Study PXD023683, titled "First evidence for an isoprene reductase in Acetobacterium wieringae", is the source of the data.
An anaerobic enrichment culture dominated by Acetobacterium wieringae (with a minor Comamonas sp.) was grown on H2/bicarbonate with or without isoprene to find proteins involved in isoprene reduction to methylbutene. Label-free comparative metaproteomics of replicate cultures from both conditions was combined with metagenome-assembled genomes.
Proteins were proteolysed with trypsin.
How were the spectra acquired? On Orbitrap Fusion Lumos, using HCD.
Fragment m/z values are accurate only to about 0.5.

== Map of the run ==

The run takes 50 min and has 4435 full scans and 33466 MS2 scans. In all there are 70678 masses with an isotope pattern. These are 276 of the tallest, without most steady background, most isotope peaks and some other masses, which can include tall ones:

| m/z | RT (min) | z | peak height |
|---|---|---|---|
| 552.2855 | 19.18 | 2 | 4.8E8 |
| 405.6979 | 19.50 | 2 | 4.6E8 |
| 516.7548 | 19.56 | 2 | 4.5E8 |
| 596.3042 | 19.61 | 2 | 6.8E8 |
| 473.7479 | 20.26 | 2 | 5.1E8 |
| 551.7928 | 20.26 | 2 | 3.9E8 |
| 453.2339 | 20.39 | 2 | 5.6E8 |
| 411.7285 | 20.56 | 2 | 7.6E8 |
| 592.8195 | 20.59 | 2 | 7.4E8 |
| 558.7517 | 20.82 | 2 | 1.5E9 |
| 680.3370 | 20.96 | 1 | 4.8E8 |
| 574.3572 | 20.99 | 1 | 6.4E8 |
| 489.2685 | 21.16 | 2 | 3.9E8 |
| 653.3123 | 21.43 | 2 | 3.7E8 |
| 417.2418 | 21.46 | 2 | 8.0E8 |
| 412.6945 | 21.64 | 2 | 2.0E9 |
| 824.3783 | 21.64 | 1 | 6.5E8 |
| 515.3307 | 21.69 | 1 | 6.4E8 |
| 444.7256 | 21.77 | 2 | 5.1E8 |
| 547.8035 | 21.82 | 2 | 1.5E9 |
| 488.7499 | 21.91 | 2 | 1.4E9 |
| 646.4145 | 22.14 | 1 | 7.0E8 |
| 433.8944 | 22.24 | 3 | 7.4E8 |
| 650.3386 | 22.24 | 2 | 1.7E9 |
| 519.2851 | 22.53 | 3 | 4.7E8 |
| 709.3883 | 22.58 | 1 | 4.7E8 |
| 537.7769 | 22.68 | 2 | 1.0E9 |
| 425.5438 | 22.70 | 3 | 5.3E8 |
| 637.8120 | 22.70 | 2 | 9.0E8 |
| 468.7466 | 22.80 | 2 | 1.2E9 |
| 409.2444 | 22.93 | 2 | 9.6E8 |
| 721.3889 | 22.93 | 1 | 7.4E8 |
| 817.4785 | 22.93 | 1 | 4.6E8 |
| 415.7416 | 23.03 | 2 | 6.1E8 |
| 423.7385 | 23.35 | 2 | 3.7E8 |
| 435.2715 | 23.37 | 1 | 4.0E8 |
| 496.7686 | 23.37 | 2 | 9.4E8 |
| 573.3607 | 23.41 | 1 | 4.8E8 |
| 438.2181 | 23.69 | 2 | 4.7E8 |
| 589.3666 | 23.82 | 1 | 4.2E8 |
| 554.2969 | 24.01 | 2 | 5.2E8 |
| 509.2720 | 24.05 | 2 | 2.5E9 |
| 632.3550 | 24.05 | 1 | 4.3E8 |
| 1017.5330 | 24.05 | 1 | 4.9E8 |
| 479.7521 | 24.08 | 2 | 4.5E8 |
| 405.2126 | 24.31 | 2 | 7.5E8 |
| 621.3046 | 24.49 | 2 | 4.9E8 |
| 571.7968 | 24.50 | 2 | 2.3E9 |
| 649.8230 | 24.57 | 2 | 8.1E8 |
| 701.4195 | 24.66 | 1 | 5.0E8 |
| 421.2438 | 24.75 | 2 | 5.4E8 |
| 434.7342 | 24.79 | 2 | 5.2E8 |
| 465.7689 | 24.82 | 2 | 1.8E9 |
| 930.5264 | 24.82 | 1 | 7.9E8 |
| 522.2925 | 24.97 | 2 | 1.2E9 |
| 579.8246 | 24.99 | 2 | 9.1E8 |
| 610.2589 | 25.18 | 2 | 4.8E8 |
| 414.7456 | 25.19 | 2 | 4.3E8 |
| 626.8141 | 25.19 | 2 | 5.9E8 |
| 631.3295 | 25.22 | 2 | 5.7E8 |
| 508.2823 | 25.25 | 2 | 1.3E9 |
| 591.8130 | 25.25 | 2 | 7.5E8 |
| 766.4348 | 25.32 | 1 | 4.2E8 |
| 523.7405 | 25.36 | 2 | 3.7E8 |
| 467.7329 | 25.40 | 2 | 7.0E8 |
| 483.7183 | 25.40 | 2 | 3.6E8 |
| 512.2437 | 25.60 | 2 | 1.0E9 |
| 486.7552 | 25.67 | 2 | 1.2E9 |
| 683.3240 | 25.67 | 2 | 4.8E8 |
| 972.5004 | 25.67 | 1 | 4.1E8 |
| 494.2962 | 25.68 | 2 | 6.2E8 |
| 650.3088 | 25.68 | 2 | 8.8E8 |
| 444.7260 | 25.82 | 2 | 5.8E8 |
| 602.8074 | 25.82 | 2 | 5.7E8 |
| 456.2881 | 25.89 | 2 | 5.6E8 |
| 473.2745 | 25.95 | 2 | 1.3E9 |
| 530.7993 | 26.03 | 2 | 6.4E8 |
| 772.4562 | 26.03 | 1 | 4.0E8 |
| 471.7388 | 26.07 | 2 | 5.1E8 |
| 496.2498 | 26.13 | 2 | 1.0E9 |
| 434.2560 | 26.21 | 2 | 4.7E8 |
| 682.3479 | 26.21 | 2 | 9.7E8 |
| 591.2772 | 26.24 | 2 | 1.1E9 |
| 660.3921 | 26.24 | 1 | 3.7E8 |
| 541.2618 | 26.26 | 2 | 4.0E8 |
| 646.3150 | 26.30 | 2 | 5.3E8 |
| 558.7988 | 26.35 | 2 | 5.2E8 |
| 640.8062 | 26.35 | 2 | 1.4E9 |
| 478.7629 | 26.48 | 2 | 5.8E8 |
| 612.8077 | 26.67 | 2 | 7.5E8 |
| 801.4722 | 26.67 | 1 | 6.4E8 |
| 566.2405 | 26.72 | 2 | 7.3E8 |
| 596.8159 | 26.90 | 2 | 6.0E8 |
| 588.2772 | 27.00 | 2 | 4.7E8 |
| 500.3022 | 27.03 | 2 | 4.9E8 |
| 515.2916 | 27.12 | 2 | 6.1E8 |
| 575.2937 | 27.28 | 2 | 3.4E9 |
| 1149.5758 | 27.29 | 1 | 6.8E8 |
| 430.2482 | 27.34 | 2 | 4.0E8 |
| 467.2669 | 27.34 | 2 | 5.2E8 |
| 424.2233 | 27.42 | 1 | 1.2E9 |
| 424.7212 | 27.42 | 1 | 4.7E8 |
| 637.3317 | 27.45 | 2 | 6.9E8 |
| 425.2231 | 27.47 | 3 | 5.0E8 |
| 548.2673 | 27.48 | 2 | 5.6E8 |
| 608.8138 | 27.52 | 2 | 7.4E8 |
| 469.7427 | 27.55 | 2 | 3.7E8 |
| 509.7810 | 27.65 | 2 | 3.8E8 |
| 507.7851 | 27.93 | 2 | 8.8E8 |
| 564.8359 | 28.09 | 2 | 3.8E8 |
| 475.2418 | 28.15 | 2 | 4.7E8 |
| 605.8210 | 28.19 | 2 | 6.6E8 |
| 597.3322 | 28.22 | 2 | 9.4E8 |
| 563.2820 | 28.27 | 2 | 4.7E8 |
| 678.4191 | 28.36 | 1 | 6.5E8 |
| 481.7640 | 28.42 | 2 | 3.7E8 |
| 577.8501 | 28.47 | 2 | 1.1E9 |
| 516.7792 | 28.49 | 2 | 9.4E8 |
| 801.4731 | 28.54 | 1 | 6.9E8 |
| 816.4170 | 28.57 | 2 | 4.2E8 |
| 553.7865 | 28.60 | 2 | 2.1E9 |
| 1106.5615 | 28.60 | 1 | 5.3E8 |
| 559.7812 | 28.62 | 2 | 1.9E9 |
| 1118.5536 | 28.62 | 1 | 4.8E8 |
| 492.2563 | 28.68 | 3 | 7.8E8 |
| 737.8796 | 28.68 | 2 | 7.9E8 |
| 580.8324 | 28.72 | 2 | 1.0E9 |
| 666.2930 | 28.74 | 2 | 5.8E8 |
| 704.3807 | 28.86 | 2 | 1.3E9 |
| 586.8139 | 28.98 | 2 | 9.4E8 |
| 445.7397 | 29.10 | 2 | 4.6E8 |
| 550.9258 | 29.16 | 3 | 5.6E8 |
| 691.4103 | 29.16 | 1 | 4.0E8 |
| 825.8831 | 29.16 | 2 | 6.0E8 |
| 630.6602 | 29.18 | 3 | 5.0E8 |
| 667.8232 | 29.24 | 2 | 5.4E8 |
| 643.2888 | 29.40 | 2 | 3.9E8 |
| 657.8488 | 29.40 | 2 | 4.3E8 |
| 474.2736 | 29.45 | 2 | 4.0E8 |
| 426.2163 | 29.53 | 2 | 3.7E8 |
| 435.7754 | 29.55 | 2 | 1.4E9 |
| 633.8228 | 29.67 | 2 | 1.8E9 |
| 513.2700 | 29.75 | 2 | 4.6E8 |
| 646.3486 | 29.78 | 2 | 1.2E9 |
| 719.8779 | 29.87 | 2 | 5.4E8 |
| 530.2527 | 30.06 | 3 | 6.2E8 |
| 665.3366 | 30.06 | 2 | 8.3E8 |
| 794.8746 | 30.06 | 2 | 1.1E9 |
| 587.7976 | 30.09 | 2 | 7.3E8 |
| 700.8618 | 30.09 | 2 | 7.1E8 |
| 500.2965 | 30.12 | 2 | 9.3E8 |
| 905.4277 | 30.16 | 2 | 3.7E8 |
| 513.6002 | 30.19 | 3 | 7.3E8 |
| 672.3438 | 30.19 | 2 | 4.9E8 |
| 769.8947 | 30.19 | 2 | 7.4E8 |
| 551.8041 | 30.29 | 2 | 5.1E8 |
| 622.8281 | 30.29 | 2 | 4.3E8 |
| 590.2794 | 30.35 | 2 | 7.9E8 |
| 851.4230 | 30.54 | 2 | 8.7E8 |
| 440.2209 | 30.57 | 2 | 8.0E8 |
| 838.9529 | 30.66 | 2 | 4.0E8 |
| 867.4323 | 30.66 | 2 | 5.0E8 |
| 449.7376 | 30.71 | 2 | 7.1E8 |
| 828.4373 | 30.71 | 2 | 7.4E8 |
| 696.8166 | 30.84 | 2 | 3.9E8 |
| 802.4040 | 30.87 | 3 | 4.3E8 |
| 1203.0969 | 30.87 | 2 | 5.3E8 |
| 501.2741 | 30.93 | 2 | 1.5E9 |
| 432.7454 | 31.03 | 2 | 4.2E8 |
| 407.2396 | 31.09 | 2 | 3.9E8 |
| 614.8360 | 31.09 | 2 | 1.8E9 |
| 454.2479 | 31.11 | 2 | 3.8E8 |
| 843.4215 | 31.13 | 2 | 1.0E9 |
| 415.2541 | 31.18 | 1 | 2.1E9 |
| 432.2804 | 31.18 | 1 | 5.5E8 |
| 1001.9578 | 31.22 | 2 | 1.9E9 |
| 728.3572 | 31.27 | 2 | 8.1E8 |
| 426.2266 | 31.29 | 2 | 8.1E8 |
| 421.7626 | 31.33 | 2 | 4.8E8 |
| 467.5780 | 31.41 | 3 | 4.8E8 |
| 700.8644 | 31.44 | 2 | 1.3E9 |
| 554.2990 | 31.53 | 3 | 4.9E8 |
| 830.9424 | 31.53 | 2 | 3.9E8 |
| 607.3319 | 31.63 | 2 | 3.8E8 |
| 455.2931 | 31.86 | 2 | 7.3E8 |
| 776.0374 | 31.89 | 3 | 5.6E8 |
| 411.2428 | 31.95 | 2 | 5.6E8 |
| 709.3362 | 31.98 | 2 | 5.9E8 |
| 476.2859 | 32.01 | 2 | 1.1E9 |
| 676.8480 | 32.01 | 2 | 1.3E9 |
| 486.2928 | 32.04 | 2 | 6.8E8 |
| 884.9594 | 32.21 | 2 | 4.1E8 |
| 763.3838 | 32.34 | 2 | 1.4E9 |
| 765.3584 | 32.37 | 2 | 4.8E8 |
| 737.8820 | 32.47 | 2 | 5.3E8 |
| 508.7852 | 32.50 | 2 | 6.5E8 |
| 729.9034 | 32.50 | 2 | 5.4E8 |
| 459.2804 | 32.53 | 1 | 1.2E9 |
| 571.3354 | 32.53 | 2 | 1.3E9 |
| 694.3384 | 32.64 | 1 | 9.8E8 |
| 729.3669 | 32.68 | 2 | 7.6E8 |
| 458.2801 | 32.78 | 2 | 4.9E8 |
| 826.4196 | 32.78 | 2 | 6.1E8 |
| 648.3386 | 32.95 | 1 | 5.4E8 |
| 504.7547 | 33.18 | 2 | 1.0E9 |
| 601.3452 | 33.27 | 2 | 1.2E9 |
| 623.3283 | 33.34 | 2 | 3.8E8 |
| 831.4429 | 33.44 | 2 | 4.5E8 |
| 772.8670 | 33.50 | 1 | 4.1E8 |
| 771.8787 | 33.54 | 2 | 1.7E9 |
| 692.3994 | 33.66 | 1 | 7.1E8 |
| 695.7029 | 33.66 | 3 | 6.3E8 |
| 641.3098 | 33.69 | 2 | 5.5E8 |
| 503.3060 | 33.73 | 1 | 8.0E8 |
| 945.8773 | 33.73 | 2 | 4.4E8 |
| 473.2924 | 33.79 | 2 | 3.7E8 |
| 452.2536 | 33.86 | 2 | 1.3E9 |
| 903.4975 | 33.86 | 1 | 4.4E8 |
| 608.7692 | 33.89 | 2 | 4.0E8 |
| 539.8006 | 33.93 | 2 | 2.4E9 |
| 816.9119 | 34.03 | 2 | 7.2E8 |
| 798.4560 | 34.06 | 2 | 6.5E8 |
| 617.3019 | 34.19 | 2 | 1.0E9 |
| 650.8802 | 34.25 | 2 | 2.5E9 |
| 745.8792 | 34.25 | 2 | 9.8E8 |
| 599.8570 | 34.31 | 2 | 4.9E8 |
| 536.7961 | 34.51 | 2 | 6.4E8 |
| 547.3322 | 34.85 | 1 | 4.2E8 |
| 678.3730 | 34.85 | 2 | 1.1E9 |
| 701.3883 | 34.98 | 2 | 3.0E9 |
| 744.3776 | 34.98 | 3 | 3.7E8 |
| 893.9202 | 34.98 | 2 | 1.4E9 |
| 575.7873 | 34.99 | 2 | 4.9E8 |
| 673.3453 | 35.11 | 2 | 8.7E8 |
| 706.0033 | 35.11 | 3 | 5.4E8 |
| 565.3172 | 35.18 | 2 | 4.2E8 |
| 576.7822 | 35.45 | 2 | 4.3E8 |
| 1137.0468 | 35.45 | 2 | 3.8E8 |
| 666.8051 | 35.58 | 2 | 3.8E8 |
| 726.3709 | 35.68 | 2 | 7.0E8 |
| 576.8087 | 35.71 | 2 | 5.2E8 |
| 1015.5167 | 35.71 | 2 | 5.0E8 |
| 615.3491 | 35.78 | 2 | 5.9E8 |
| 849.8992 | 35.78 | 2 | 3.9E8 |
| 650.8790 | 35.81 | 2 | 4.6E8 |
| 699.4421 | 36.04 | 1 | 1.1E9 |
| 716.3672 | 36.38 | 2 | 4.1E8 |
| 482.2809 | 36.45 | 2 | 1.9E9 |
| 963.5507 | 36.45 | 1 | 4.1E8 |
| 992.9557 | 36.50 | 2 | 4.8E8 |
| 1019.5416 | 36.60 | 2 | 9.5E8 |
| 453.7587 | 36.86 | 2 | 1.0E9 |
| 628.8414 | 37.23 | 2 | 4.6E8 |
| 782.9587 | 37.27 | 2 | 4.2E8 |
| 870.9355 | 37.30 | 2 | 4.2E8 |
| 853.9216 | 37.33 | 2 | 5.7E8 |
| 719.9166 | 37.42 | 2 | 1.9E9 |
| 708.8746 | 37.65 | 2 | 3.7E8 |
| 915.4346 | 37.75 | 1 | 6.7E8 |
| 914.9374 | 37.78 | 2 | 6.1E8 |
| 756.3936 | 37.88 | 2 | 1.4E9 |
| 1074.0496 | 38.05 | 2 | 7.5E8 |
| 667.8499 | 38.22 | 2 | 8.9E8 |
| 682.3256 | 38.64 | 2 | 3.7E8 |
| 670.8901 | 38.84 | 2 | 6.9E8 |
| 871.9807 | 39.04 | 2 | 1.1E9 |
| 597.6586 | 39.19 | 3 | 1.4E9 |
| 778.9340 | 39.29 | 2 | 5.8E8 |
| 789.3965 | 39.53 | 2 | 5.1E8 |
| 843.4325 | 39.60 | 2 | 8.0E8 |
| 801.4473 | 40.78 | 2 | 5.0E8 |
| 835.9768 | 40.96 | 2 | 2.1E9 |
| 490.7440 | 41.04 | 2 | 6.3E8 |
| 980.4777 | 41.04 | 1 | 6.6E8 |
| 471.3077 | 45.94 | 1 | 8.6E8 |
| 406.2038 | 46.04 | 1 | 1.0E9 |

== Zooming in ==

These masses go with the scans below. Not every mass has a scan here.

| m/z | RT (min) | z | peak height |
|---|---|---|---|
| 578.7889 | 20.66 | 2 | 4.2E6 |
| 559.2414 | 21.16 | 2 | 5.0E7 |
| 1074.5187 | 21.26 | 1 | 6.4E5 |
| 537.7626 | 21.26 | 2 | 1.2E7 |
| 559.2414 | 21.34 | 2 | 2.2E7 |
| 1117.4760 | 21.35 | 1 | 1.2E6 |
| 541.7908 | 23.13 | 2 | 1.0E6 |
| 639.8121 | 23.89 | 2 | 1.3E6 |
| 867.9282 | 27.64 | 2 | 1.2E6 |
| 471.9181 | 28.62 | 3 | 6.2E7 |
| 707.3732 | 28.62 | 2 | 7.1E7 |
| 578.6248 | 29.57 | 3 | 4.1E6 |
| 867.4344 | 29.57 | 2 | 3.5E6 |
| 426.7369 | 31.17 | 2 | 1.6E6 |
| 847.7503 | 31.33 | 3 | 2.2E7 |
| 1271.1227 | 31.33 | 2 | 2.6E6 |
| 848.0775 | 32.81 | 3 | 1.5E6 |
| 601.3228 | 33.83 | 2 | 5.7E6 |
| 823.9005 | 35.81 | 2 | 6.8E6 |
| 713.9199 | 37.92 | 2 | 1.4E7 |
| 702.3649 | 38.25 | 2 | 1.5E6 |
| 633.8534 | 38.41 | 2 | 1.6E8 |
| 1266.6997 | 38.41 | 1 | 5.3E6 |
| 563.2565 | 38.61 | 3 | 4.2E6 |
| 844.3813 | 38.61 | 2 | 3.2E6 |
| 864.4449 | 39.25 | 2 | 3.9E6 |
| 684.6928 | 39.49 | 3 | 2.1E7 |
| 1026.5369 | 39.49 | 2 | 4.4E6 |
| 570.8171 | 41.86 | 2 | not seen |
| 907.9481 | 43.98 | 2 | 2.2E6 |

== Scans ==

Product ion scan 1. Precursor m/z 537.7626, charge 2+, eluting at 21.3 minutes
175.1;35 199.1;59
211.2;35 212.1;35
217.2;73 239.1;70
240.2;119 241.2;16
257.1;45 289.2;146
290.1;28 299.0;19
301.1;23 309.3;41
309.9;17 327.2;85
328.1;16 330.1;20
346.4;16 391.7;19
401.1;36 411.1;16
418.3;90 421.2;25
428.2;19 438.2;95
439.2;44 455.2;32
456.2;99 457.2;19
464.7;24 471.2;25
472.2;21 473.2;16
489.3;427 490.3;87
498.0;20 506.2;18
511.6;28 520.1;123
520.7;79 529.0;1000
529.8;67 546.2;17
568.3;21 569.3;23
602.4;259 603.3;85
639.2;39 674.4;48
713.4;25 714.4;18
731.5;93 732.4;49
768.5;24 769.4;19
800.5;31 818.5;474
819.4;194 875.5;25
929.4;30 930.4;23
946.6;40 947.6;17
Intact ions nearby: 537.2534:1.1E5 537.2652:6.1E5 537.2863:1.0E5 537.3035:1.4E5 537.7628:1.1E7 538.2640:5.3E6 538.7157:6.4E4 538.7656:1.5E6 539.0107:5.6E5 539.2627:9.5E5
Peptide: QQSEIAENR
Certainty: 99%
Assignments: 175.1: y1, 239.1: b2-H2O, 240.2: b2-NH3, 257.1: b2, 289.2: y2, 327.2: b3-NH3, 418.3: y3, 455.2: b4-H2O, 456.2: b4-NH3, 457.2: b4-NH3 M+1, 471.2: y4-H2O, 489.3: y4, 490.3: y4 M+1, 529.0: prec-H2O++, 568.3: b5-H2O, 569.3: b5-NH3, 602.4: y5, 603.3: y5 M+1, 713.4: y6-H2O, 731.5: y6, 732.4: y6 M+1, 768.5: b7-H2O, 800.5: y7-H2O, 818.5: y7, 819.4: y7 M+1, 929.4: y8-NH3, 946.6: y8, 947.6: y8 M+1

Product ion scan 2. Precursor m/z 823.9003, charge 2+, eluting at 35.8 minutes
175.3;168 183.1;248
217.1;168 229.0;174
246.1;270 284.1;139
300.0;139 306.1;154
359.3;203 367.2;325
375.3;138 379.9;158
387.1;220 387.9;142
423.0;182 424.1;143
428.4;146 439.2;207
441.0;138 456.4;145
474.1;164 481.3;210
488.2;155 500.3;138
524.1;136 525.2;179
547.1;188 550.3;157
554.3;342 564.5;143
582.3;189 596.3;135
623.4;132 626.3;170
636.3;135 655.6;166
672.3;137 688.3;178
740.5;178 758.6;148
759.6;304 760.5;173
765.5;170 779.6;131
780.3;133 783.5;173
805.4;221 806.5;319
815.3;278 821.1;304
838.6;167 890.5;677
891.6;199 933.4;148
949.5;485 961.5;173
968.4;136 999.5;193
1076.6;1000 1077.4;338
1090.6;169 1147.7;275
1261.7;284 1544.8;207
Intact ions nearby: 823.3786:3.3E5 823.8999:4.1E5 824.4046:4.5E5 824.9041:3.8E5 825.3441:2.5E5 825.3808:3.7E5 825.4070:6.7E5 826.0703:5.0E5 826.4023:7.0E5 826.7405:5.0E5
Peptide: ISANNAWMAAELEAR
Certainty: 99%
Assignments: 175.3: y1, 246.1: y2, 375.3: y3, 488.2: y4, 500.3: b5, 554.3: b6-NH3, 688.3: y6 or y12++, 740.5: b7-NH3, 759.6: y7, 760.5: y7 M+1, 890.5: y8, 891.6: y8 M+1, 1076.6: y9, 1077.4: y9 M+1, 1147.7: y10, 1261.7: y11

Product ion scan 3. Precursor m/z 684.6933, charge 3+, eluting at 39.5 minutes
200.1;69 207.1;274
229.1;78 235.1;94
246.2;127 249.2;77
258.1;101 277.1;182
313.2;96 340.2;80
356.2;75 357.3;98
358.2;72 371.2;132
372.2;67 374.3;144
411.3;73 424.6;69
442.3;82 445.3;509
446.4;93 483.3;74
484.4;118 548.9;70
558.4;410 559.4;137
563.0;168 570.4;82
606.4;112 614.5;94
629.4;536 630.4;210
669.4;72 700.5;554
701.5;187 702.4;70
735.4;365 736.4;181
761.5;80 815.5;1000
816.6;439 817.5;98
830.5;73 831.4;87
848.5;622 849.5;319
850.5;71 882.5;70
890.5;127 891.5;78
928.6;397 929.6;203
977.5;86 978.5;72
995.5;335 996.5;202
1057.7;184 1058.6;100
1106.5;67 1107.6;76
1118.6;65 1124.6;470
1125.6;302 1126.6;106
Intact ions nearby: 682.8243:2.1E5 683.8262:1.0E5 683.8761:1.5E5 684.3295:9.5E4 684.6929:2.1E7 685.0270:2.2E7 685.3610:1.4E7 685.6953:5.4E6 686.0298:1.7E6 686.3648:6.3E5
Peptide: SFDKQELFEIDAAIAQVK
Certainty: 99%
Assignments: 207.1: a2, 229.1: y2-NH3, 235.1: b2, 246.2: y2, 356.2: y3-H2O, 357.3: y3-NH3, 374.3: y3, 445.3: y4, 446.4: y4 M+1, 558.4: y5, 559.4: y5 M+1, 563.0: b9++, 606.4: b5, 629.4: y6, 630.4: y6 M+1, 700.5: y7, 701.5: y7 M+1, 735.4: b6, 736.4: b6 M+1, 815.5: y8, 816.6: y8 M+1, 830.5: b7-H2O, 848.5: b7, 849.5: b7 M+1, 928.6: y9, 929.6: y9 M+1, 977.5: b8-H2O, 995.5: b8, 996.5: b8 M+1, 1057.7: y10, 1058.6: y10 M+1, 1106.5: b9-H2O, 1107.6: b9-NH3, 1124.6: b9, 1125.6: b9 M+1

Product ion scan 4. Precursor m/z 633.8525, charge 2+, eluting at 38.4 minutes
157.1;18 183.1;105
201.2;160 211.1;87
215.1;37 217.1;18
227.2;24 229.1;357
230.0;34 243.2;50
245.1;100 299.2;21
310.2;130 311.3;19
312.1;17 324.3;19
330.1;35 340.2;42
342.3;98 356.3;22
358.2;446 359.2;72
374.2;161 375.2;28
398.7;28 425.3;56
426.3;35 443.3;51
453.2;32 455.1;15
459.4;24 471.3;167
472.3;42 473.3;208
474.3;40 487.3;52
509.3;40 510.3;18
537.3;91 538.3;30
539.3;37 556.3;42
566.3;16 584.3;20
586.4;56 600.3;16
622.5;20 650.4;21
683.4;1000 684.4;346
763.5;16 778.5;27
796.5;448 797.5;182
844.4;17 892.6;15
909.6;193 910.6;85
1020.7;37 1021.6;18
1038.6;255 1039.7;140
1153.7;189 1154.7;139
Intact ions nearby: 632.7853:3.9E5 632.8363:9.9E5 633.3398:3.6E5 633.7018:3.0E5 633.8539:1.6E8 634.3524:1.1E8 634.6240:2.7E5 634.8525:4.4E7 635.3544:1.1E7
Peptide: LDELLPLYYK
Certainty: 99%
Assignments: 201.2: a2, 211.1: b2-H2O, 229.1: b2, 310.2: y2, 330.1: a3, 340.2: b3-H2O, 342.3: y5++, 358.2: b3, 359.2: b3 M+1, 398.7: y6++, 443.3: a4, 453.2: b4-H2O, 471.3: b4, 472.3: b4 M+1, 473.3: y3, 474.3: y3 M+1, 556.3: a5, 566.3: b5-H2O, 584.3: b5, 586.4: y4, 683.4: y5, 684.4: y5 M+1, 778.5: y6-H2O, 796.5: y6, 797.5: y6 M+1, 909.6: y7, 910.6: y7 M+1, 1020.7: y8-H2O, 1038.6: y8, 1039.7: y8 M+1, 1153.7: y9, 1154.7: y9 M+1

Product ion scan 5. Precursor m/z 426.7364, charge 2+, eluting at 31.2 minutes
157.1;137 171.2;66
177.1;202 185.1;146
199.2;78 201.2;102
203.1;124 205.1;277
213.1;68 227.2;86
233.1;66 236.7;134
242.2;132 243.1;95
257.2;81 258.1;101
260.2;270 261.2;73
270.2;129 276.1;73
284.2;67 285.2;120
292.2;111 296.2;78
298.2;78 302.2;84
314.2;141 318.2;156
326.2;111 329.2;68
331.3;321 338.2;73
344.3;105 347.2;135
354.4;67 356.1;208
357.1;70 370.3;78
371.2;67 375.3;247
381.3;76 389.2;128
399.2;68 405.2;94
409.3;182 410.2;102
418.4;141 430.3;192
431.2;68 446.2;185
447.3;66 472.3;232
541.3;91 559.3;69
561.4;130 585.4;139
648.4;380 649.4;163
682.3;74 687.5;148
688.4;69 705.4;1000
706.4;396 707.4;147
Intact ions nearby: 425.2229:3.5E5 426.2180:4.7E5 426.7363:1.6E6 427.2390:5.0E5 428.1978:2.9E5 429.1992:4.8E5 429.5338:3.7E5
Peptide: FGSMVALK
Certainty: 99%
Assignments: 177.1: a2, 205.1: b2, 242.2: y2-H2O, 260.2: y2, 292.2: b3, 314.2: y3-NH3, 331.3: y3, 405.2: b4-H2O, 430.3: y4, 431.2: y4 M+1, 561.4: y5, 648.4: y6, 649.4: y6 M+1, 705.4: y7

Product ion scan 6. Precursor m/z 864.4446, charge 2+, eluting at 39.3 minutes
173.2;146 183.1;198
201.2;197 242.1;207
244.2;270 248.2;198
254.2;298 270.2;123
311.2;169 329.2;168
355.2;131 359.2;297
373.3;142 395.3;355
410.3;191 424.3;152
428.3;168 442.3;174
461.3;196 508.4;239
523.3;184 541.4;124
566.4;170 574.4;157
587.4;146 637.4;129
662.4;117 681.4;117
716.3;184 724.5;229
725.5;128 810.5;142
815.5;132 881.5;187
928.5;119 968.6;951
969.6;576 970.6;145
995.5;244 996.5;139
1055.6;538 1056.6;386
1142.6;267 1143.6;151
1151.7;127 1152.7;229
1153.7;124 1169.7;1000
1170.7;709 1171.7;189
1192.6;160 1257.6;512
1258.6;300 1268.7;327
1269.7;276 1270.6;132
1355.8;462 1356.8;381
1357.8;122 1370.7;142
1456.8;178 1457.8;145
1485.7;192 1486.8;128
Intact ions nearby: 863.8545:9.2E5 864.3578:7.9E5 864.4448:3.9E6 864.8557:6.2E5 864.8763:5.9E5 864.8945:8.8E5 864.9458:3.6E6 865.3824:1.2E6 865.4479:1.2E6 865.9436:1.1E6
Peptide: LSATSVNSPFSEIFTK
Certainty: 99%
Assignments: 173.2: a2, 183.1: b2-H2O, 201.2: b2, 244.2: a3, 248.2: y2, 254.2: b3-H2O, 355.2: b4-H2O, 373.3: b4, 395.3: y3, 442.3: b5-H2O, 508.4: y4, 541.4: b6-H2O, 637.4: y5, 724.5: y6, 725.5: y6 M+1, 968.6: y8, 969.6: y8 M+1, 1055.6: y9, 1056.6: y9 M+1, 1151.7: y10-H2O, 1152.7: y10-NH3, 1153.7: y10-NH3 M+1, 1169.7: y10, 1170.7: y10 M+1, 1268.7: y11, 1269.7: y11 M+1, 1355.8: y12, 1356.8: y12 M+1, 1456.8: y13, 1457.8: y13 M+1

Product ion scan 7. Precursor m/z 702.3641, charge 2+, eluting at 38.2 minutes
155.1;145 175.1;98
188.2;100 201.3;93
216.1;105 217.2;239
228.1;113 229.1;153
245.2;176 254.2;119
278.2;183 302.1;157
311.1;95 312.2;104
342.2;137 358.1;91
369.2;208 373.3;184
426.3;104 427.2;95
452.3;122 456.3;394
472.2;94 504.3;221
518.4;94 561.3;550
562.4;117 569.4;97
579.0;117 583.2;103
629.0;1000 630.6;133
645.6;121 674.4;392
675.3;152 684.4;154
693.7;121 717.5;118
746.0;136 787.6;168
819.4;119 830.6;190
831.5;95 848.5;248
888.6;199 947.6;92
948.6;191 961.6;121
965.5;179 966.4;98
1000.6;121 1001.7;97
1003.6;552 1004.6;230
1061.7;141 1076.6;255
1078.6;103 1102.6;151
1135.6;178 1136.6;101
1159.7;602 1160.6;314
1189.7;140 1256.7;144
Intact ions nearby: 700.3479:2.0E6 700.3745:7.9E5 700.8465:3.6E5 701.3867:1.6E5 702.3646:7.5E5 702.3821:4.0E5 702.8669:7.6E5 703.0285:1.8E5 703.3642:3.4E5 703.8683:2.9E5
Peptide: FPGVDTILGPEMK
Certainty: 99%
Assignments: 217.2: a2, 245.2: b2, 278.2: y2, 302.1: b3, 373.3: a4, 504.3: y4, 561.3: y5, 562.4: y5 M+1, 629.0: y12++, 674.4: y6, 675.3: y6 M+1, 693.7: prec-H2O++, 787.6: y7, 888.6: y8, 1003.6: y9, 1004.6: y9 M+1, 1102.6: y10, 1159.7: y11, 1160.6: y11 M+1, 1256.7: y12

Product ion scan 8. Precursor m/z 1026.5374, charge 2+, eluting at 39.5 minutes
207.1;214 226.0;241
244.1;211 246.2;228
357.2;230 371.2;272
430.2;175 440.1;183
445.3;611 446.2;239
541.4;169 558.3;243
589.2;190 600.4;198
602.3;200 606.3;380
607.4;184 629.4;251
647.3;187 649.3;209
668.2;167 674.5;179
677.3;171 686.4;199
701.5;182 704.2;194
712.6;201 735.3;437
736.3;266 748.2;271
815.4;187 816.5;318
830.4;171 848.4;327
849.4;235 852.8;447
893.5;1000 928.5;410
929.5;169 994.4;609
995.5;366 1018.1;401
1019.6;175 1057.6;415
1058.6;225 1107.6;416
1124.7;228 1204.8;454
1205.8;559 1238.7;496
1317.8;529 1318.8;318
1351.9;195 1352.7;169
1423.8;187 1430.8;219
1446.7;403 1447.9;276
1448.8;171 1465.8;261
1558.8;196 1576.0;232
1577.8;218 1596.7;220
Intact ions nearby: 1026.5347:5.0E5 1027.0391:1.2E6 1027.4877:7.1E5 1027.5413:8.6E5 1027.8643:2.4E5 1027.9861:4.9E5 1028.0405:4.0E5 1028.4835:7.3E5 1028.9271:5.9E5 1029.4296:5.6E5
Same neutral mass as scan 3, at another charge and at about the same time. Shared peaks include scan 3's b9, y2, y4, y5, y6, y8, y9 and y10.
Peptide: SFDKQELFEIDAAIAQVK
Certainty: 99%
Assignments: 207.1: a2, 246.2: y2, 357.2: y3-NH3, 445.3: y4, 446.2: y4 M+1, 541.4: y5-NH3, 558.3: y5, 589.2: b5-NH3, 606.3: b5, 607.4: b5 M+1, 629.4: y6, 712.6: b12++, 735.3: b6, 736.3: b6 M+1, 815.4: y8, 830.4: b7-H2O, 848.4: b7, 928.5: y9, 929.5: y9 M+1, 1057.6: y10, 1058.6: y10 M+1, 1124.7: b9, 1204.8: y11, 1317.8: y12, 1318.8: y12 M+1, 1423.8: b12, 1446.7: y13

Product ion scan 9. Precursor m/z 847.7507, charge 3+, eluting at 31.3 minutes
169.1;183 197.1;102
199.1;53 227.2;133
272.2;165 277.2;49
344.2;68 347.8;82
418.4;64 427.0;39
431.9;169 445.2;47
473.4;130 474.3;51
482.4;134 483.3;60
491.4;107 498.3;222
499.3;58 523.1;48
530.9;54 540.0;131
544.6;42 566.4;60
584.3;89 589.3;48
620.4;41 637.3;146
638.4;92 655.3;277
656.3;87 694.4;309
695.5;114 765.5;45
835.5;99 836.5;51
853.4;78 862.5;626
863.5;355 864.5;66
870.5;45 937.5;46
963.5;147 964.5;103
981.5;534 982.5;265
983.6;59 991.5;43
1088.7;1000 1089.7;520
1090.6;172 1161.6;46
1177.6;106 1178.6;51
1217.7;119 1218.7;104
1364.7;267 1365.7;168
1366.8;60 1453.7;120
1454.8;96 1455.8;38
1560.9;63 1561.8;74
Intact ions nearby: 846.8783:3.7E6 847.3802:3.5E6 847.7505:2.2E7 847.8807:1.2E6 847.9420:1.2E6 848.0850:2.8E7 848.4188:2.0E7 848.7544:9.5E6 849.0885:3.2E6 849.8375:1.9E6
Peptide: NSGSHTAPTQPVFEPEPAPVPEPR
Certainty: 99%
Assignments: 272.2: y2, 347.8: y6++, 431.9: y8++, 482.4: b10-H2O++, 491.4: b10++, 498.3: y4, 499.3: y4 M+1, 540.0: b11++, 566.4: b6-H2O, 584.3: b6, 589.3: b12++, 637.3: b7-H2O, 655.3: b7, 656.3: b7 M+1, 694.4: y6, 695.5: y6 M+1, 765.5: y7, 835.5: b9-H2O, 836.5: b9-H2O M+1, 853.4: b9, 862.5: y8, 863.5: y8 M+1, 963.5: b10-H2O, 981.5: b10, 982.5: b10 M+1, 991.5: y9, 1088.7: y10, 1089.7: y10 M+1, 1161.6: y22-H2O++, 1177.6: b12, 1178.6: b12 M+1, 1217.7: y11, 1218.7: y11 M+1, 1364.7: y12, 1365.7: y12 M+1, 1453.7: b14, 1454.8: b14 M+1, 1560.9: y14, 1561.8: y14 M+1

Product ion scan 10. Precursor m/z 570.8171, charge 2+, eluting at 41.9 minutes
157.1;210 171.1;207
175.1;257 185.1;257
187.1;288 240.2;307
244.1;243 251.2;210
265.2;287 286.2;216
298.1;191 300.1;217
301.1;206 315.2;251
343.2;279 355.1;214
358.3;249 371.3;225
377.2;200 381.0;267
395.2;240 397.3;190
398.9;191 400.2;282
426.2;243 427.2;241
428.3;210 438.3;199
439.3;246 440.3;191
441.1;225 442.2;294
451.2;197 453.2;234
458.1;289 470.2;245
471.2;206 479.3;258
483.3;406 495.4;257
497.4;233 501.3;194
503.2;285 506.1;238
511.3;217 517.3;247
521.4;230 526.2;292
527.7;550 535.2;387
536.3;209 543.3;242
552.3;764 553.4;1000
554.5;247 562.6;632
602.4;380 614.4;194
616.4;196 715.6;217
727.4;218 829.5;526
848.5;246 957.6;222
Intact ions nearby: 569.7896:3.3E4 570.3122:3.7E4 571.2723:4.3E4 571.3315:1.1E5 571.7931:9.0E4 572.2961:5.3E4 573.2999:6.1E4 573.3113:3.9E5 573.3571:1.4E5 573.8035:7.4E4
Peptide: no peptide assigned

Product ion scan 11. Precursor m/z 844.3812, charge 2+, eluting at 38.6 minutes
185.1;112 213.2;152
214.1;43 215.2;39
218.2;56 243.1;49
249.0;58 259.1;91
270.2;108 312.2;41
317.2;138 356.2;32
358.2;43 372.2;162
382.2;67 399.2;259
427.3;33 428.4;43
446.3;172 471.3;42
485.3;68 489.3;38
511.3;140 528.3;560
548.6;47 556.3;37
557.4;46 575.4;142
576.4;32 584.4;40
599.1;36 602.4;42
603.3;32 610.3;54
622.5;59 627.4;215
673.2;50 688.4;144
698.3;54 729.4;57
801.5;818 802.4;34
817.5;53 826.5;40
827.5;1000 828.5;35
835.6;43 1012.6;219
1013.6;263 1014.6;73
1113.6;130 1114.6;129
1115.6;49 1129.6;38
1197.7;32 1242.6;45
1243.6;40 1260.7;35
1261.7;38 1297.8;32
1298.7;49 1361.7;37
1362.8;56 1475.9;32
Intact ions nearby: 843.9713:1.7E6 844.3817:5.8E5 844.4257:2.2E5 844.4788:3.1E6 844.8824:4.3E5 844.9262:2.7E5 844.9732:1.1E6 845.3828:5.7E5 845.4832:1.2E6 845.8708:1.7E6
Peptide: DDSKEMFMEILSDK
Certainty: 90%
Assignments: 213.2: b2-H2O, 428.4: b4-H2O, 446.3: b4, 575.4: y5 or b5, 688.4: b6-H2O, 729.4: y12++, 817.5: y7-H2O, 1113.6: y9, 1242.6: y10, 1243.6: y10 M+1

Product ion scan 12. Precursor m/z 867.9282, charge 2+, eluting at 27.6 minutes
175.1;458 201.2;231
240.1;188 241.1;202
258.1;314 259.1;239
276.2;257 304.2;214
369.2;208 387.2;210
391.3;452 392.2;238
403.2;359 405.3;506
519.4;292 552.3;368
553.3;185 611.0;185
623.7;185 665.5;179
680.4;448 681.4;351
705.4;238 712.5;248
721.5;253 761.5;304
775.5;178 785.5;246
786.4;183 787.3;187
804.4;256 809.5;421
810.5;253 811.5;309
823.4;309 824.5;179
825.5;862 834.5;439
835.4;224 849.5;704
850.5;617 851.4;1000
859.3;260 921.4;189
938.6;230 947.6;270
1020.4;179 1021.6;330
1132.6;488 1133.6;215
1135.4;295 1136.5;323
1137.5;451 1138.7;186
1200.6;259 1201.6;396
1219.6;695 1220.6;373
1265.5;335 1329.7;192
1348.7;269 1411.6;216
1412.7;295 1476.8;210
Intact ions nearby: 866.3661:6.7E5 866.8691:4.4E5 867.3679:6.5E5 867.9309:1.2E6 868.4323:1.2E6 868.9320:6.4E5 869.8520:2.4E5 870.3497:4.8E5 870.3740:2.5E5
Peptide: IDSAESGQIEADKPFK
Certainty: 99%
Assignments: 201.2: a2, 276.2: y2-H2O, 369.2: b4-H2O, 387.2: b4, 391.3: y3, 519.4: y4, 705.4: y6, 721.5: b14++, 811.5: y15++, 834.5: y7, 835.4: y7 M+1, 859.3: prec-H2O++, 947.6: y8, 1132.6: y10, 1133.6: y10 M+1, 1219.6: y11, 1220.6: y11 M+1, 1348.7: y12

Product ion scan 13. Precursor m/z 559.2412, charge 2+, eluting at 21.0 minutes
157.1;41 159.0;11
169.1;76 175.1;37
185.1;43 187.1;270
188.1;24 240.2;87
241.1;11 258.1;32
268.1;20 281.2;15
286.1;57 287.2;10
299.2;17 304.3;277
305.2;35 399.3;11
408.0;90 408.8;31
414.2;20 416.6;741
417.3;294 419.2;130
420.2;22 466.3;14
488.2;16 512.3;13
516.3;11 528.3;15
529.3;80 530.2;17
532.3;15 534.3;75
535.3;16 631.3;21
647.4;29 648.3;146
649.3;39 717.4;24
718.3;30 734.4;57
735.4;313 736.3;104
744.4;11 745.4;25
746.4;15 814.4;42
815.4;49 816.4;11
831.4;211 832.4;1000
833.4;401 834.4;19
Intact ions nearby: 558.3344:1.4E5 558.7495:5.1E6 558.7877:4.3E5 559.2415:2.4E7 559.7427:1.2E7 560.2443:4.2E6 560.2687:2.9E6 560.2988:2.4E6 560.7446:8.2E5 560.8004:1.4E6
Peptide: EGVPSNN[Deamidated]DER
Certainty: 75%
Alternatives: EGVPSN[Deamidated]NDER (20%)
Positional isomers that this scan does not fully resolve.
Assignments (top candidate): 157.1: y1-H2O, 169.1: b2-H2O, 175.1: y1, 187.1: b2, 258.1: a3, 304.3: y2, 408.0: y7-H2O++, 416.6: y7++, 419.2: y3, 420.2: y3 M+1, 534.3: y4, 535.3: y4 M+1, 631.3: y5-NH3, 648.3: y5, 649.3: y5 M+1, 717.4: y6-H2O, 718.3: y6-NH3, 735.4: y6, 736.3: y6 M+1, 815.4: y7-NH3, 816.4: y7-NH3 M+1, 832.4: y7, 833.4: y7 M+1

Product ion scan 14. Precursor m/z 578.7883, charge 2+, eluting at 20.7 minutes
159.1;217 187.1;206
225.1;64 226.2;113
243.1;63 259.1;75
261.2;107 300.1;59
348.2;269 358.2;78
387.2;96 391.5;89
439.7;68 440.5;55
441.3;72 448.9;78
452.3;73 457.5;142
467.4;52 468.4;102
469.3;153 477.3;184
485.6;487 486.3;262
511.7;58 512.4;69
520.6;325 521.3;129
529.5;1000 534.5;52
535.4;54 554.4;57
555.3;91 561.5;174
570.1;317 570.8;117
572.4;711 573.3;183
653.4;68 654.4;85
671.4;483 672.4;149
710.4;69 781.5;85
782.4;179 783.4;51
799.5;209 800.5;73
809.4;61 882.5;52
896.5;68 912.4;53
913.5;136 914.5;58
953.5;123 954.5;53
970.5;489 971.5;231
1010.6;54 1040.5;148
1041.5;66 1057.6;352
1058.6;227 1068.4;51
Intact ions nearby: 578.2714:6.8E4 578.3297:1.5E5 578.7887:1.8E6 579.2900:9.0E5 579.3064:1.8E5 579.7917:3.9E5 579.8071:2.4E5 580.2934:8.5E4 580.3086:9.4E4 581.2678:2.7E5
Peptide: VSGNQVSHSNK
Certainty: 99%
Assignments: 159.1: a2, 187.1: b2, 226.2: b3-H2O, 243.1: y2-H2O, 261.2: y2, 348.2: y3, 358.2: b4, 457.5: y8++, 467.4: y4-H2O, 469.3: b5-NH3, 485.6: y9++, 486.3: b5, 529.5: y10++, 554.4: y5-H2O, 555.3: y5-NH3, 570.1: prec-H2O++, 572.4: y5, 573.3: y5 M+1, 653.4: y6-H2O, 654.4: b7-H2O or y6-NH3, 671.4: y6, 672.4: b7, 781.5: y7-H2O or a8, 782.4: y7-NH3, 783.4: y7-NH3 M+1, 799.5: y7, 800.5: y7 M+1, 809.4: b8, 913.5: y8, 914.5: y8 M+1, 953.5: y9-NH3, 954.5: y9-NH3 M+1, 970.5: y9, 971.5: y9 M+1, 1010.6: b10, 1040.5: y10-NH3, 1041.5: y10-NH3 M+1, 1057.6: y10, 1058.6: y10 M+1

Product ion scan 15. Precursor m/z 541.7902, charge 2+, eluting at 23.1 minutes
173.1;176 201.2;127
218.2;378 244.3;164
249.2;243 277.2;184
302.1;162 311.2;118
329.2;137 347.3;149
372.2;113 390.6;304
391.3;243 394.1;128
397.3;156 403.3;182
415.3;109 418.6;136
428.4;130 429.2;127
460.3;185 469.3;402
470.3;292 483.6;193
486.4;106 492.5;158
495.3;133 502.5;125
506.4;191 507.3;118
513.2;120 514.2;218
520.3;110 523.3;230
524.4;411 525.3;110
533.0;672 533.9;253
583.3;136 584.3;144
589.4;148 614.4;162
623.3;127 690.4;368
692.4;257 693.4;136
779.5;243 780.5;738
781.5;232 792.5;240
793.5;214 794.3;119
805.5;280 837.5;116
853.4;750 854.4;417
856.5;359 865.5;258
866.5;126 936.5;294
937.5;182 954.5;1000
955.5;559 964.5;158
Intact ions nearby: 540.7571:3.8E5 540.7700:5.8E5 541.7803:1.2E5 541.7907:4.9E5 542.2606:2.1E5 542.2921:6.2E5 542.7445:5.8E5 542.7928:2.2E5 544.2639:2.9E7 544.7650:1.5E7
Peptide: KTYTEIEAK
Certainty: 99%
Assignments: 201.2: y2-NH3, 218.2: y2, 329.2: y3-H2O, 347.3: y3, 460.3: y4, 533.0: prec-H2O++, 589.4: y5, 623.3: b5, 690.4: y6, 837.5: a7, 853.4: y7, 854.4: y7 M+1, 865.5: b7, 866.5: b7 M+1, 936.5: b8, 954.5: y8, 955.5: y8 M+1

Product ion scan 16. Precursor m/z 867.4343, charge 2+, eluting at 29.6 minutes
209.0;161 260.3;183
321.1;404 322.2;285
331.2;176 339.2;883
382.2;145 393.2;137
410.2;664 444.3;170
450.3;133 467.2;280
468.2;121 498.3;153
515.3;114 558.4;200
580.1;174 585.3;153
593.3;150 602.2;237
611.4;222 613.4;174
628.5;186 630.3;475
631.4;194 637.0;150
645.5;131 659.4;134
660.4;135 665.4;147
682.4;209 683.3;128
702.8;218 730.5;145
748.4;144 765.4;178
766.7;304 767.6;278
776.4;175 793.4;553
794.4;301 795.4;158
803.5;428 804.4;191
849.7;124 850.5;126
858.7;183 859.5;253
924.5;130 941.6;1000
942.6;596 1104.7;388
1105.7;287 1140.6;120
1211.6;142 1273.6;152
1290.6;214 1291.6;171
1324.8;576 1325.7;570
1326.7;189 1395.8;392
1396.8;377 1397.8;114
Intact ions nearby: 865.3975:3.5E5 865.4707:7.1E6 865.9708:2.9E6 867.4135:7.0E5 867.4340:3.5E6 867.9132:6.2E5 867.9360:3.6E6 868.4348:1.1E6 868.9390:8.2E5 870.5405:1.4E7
Peptide: SNHAGYYPNATNIALK
Certainty: 99%
Assignments: 260.3: y2, 321.1: b3-H2O, 331.2: y3, 339.2: b3, 382.2: a4, 393.2: b4-NH3, 410.2: b4, 444.3: y4, 450.3: b5-NH3, 467.2: b5, 468.2: b5 M+1, 558.4: y5, 613.4: b6-NH3, 630.3: b6, 631.4: b6 M+1, 659.4: y6, 730.5: y7, 765.4: a7, 776.4: b7-NH3, 793.4: b7, 794.4: b7 M+1, 858.7: prec-H2O++, 941.6: y9, 942.6: y9 M+1, 1104.7: y10, 1105.7: y10 M+1, 1273.6: b12-NH3, 1290.6: b12, 1291.6: b12 M+1, 1324.8: y12, 1325.7: y12 M+1, 1395.8: y13, 1396.8: y13 M+1

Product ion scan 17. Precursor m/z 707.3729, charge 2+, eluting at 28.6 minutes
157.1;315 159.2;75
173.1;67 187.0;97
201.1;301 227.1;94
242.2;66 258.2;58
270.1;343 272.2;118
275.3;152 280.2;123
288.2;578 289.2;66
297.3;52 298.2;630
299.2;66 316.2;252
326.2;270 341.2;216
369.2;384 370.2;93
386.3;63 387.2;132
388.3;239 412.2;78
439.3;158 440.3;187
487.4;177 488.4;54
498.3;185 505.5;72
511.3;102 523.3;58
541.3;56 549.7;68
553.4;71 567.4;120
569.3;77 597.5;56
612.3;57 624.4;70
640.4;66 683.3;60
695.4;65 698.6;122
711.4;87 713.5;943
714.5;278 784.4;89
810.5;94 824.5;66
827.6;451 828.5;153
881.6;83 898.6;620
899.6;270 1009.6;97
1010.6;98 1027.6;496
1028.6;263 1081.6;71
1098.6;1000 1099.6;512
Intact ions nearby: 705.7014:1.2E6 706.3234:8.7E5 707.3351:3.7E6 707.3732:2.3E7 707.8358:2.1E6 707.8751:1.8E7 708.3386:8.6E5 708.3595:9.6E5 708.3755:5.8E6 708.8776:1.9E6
Peptide: EWAEANPEVLKK
Certainty: 99%
Assignments: 159.2: Imm-W, 258.2: y2-NH3, 275.3: y2, 288.2: a2, 298.2: b2-H2O, 316.2: b2, 369.2: b3-H2O, 370.2: b3-H2O M+1, 387.2: b3, 388.3: y3, 487.4: y4, 498.3: b4-H2O, 569.3: b5-H2O, 683.3: b6-H2O, 695.4: y6-H2O, 698.6: prec-H2O++, 713.5: y6, 714.5: y6 M+1, 810.5: y7-NH3, 827.6: y7, 828.5: y7 M+1, 881.6: y8-NH3, 898.6: y8, 899.6: y8 M+1, 1009.6: y9-H2O, 1010.6: y9-NH3, 1027.6: y9, 1028.6: y9 M+1, 1081.6: y10-NH3, 1098.6: y10, 1099.6: y10 M+1

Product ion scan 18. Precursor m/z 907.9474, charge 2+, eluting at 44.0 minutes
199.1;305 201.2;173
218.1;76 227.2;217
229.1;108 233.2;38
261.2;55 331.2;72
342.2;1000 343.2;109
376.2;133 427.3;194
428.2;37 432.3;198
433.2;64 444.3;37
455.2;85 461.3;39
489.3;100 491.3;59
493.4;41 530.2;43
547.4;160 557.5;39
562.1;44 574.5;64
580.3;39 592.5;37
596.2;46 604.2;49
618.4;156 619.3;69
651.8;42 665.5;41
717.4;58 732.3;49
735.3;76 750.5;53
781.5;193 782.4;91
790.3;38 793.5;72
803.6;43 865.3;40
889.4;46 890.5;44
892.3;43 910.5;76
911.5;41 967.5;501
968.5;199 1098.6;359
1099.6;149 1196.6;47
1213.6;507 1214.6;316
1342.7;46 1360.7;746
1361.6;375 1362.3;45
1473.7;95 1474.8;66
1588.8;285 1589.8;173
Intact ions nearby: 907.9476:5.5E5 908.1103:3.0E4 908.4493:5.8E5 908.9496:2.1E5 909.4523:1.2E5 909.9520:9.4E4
Peptide: LLDIFDMGEYADTLAK
Certainty: 99%
Assignments: 199.1: a2, 201.2: y2-NH3, 218.1: y2, 227.2: b2, 331.2: y3, 342.2: b3, 427.3: a4, 432.3: y4, 433.2: y4 M+1, 455.2: b4, 547.4: y5, 574.5: a5, 618.4: y6, 619.3: y6 M+1, 717.4: b6, 781.5: y7, 782.4: y7 M+1, 910.5: y8, 911.5: y8 M+1, 967.5: y9, 968.5: y9 M+1, 1098.6: y10, 1099.6: y10 M+1, 1196.6: y11-NH3, 1213.6: y11, 1214.6: y11 M+1, 1342.7: y12-H2O, 1360.7: y12, 1361.6: y12 M+1, 1473.7: y13, 1474.8: y13 M+1, 1588.8: y14, 1589.8: y14 M+1

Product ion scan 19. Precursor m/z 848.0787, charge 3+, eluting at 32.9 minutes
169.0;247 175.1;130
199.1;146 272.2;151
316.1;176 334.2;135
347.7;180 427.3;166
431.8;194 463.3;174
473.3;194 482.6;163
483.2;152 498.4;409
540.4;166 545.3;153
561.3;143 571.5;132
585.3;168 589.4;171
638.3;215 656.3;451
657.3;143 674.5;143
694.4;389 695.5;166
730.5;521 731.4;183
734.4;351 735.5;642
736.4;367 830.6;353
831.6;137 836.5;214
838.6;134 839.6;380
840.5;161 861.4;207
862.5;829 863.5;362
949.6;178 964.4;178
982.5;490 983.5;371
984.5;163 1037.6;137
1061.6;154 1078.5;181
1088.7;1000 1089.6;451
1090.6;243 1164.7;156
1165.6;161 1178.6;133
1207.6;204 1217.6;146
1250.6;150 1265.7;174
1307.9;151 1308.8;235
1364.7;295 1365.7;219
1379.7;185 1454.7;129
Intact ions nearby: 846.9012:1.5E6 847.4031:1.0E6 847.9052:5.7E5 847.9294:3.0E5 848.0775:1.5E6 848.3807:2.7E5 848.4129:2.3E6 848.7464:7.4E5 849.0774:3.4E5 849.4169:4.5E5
Relative to scan 9, this peptide measures about 0.98 Da heavier. The peaks in common include that scan's y2, y4, y6, y8, y8++, y10, y11 and y12.
Peptide: N[Deamidated]SGSHTAPTQPVFEPEPAPVPEPR
Certainty: 85%
Alternatives: anything else (15%)
Assignments: 175.1: y1 or a2, 272.2: y2, 431.8: y8++, 498.4: y4, 540.4: b11++, 585.3: b6, 638.3: b7-H2O, 656.3: b7, 657.3: b7 M+1, 694.4: y6, 695.5: y6 M+1, 862.5: y8, 863.5: y8 M+1, 964.4: b10-H2O or b19-H2O++, 982.5: b10, 983.5: b10 M+1, 1088.7: y10, 1089.6: y10 M+1, 1178.6: b12, 1217.6: y11, 1364.7: y12, 1365.7: y12 M+1, 1454.7: b14

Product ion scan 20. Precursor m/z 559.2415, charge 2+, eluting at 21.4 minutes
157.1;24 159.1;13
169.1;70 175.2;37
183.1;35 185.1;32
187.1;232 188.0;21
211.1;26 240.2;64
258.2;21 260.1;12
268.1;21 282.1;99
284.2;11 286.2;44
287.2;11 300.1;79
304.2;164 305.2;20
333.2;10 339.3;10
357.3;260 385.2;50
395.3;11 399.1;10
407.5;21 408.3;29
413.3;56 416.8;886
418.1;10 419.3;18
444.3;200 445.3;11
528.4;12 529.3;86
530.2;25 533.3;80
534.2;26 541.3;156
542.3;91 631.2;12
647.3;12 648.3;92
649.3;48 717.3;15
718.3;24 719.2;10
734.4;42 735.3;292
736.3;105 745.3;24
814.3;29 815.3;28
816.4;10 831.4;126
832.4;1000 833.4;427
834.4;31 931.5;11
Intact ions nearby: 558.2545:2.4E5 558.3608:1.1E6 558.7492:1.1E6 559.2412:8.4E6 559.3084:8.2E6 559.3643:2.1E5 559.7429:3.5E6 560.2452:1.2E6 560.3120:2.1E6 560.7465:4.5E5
Peptide: EGVPSN[Deamidated]NDER
Certainty: 85%
Alternatives: EGVPSNN[Deamidated]DER (10%)
Positional isomers that this scan does not fully resolve.
Assignments (top candidate): 157.1: y1-H2O, 169.1: b2-H2O, 175.2: y1, 187.1: b2, 258.2: a3, 268.1: b3-H2O, 304.2: y2, 416.8: y7++, 533.3: y4, 534.2: y4 M+1, 648.3: y5, 649.3: y5 M+1, 718.3: y6-NH3, 719.2: y6-NH3 M+1, 735.3: y6, 736.3: y6 M+1, 832.4: y7, 833.4: y7 M+1

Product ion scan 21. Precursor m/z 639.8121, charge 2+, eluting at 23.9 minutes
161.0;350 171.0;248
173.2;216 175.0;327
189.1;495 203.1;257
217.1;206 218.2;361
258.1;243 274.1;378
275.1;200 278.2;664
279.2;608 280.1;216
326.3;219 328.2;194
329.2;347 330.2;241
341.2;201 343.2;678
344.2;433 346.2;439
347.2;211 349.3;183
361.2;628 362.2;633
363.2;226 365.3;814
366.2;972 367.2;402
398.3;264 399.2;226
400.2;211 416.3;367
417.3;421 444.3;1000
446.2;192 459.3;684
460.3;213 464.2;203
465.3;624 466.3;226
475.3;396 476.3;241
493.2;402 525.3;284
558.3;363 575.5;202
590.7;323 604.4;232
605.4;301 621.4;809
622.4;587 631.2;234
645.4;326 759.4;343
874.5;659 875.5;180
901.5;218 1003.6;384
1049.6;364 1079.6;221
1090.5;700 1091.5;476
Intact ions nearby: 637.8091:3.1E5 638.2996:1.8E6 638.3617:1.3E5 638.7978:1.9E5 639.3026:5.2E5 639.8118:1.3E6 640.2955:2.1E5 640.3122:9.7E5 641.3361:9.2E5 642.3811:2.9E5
Peptide: TSSEDNSVIQAK
Certainty: 99%
Assignments: 161.0: a2, 171.0: b2-H2O, 189.1: b2, 218.2: y2, 258.1: b3-H2O, 328.2: y3-H2O, 346.2: y3, 459.3: y4, 460.3: y4 M+1, 558.3: y5, 645.4: y6, 759.4: y7, 874.5: y8, 875.5: y8 M+1, 1003.6: y9, 1090.5: y10, 1091.5: y10 M+1

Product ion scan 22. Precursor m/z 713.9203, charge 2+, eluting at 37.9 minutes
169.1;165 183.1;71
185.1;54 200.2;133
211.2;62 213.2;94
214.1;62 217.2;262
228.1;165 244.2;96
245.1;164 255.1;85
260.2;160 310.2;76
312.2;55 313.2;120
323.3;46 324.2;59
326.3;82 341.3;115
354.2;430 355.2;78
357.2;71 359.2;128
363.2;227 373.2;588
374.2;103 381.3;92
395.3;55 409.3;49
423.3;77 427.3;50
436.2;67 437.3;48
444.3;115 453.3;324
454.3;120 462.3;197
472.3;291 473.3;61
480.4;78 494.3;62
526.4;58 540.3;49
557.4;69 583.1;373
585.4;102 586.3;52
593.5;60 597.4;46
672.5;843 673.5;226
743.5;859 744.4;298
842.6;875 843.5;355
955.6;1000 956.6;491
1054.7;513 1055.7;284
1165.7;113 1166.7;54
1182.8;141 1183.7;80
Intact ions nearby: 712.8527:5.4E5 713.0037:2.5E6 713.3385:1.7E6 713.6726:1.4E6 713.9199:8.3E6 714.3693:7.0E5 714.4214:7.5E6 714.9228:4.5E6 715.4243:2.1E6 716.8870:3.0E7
Peptide: LMQVLVAPIVSEK
Certainty: 99%
Assignments: 217.2: a2, 245.1: b2, 363.2: y3, 373.2: b3, 374.2: b3 M+1, 444.3: a4 or y4-H2O, 462.3: y4, 472.3: b4, 473.3: b4 M+1, 583.1: y11-H2O++, 585.4: b5, 586.3: b5 M+1, 672.5: y6, 673.5: y6 M+1, 743.5: y7, 744.4: y7 M+1, 842.6: y8, 843.5: y8 M+1, 955.6: y9, 956.6: y9 M+1, 1054.7: y10, 1055.7: y10 M+1, 1165.7: y11-NH3, 1166.7: y11-NH3 M+1, 1182.8: y11, 1183.7: y11 M+1

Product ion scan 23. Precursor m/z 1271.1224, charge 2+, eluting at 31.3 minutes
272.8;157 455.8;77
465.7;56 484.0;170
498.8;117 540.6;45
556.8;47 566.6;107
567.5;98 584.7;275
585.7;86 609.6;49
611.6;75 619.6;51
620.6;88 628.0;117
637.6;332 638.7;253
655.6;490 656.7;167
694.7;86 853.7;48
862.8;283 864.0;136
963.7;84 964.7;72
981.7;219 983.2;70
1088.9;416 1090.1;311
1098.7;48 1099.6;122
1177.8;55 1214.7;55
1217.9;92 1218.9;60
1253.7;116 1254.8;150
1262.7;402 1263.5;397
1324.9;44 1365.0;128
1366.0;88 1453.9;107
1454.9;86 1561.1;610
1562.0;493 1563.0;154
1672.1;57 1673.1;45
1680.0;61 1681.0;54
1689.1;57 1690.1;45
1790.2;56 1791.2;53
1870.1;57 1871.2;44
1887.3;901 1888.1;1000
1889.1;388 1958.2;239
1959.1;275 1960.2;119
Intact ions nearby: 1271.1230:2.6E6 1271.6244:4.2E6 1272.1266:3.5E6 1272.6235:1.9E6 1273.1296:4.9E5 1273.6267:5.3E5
The same neutral mass as scan 9, at another charge and at about the same time. Shared peaks include scan 9's b12, b14, y6, y8, y10, y11, y12 and y14.
Peptide: NSGSHTAPTQPVFEPEPAPVPEPR
Certainty: 90%
Assignments: 566.6: b6-H2O, 584.7: b6, 585.7: b6 M+1, 637.6: b7-H2O, 655.6: b7, 656.7: b7 M+1, 694.7: y6, 853.7: b9, 862.8: y8, 864.0: y8 M+1, 963.7: b10-H2O, 981.7: b10, 1088.9: y10, 1098.7: y20++, 1177.8: b12, 1217.9: y11, 1218.9: y11 M+1, 1324.9: b13, 1365.0: y12, 1366.0: y12 M+1, 1453.9: b14, 1454.9: b14 M+1, 1561.1: y14, 1562.0: y14 M+1, 1672.1: y15-NH3, 1673.1: y15-NH3 M+1, 1680.0: b16, 1681.0: b16 M+1, 1689.1: y15, 1690.1: y15 M+1, 1790.2: y16, 1791.2: y16 M+1, 1870.1: y17-NH3, 1871.2: y17-NH3 M+1, 1887.3: y17, 1958.2: y18, 1959.1: y18 M+1

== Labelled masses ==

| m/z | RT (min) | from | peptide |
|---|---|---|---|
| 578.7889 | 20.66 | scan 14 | VSGNQVSHSNK |
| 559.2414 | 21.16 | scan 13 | EGVPSNN[Deamidated]DER (site uncertain) |
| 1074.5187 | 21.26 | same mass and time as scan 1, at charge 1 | QQSEIAENR |
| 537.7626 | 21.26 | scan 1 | QQSEIAENR |
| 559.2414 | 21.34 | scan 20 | EGVPSN[Deamidated]NDER (site uncertain) |
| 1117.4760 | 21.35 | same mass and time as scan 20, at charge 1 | EGVPSN[Deamidated]NDER (site uncertain) |
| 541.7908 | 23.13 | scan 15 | KTYTEIEAK |
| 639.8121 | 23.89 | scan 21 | TSSEDNSVIQAK |
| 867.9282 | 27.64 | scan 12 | IDSAESGQIEADKPFK |
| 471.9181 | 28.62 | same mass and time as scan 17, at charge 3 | EWAEANPEVLKK |
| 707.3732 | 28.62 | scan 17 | EWAEANPEVLKK |
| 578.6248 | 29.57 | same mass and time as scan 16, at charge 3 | SNHAGYYPNATNIALK |
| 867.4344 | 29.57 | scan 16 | SNHAGYYPNATNIALK |
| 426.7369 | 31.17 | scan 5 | FGSMVALK |
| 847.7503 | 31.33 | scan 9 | NSGSHTAPTQPVFEPEPAPVPEPR |
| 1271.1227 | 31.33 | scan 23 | NSGSHTAPTQPVFEPEPAPVPEPR |
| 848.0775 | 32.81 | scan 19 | N[Deamidated]SGSHTAPTQPVFEPEPAPVPEPR |
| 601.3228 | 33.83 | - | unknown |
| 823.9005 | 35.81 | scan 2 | ISANNAWMAAELEAR |
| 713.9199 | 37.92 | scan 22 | LMQVLVAPIVSEK |
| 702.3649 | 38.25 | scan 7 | FPGVDTILGPEMK |
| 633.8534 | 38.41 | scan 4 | LDELLPLYYK |
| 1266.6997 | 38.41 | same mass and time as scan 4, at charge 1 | LDELLPLYYK |
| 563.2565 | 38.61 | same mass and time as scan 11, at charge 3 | DDSKEMFMEILSDK |
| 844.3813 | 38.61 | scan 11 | DDSKEMFMEILSDK |
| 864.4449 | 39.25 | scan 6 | LSATSVNSPFSEIFTK |
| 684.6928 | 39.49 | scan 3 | SFDKQELFEIDAAIAQVK |
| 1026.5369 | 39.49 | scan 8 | SFDKQELFEIDAAIAQVK |
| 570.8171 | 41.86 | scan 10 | unknown |
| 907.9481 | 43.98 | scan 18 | LLDIFDMGEYADTLAK |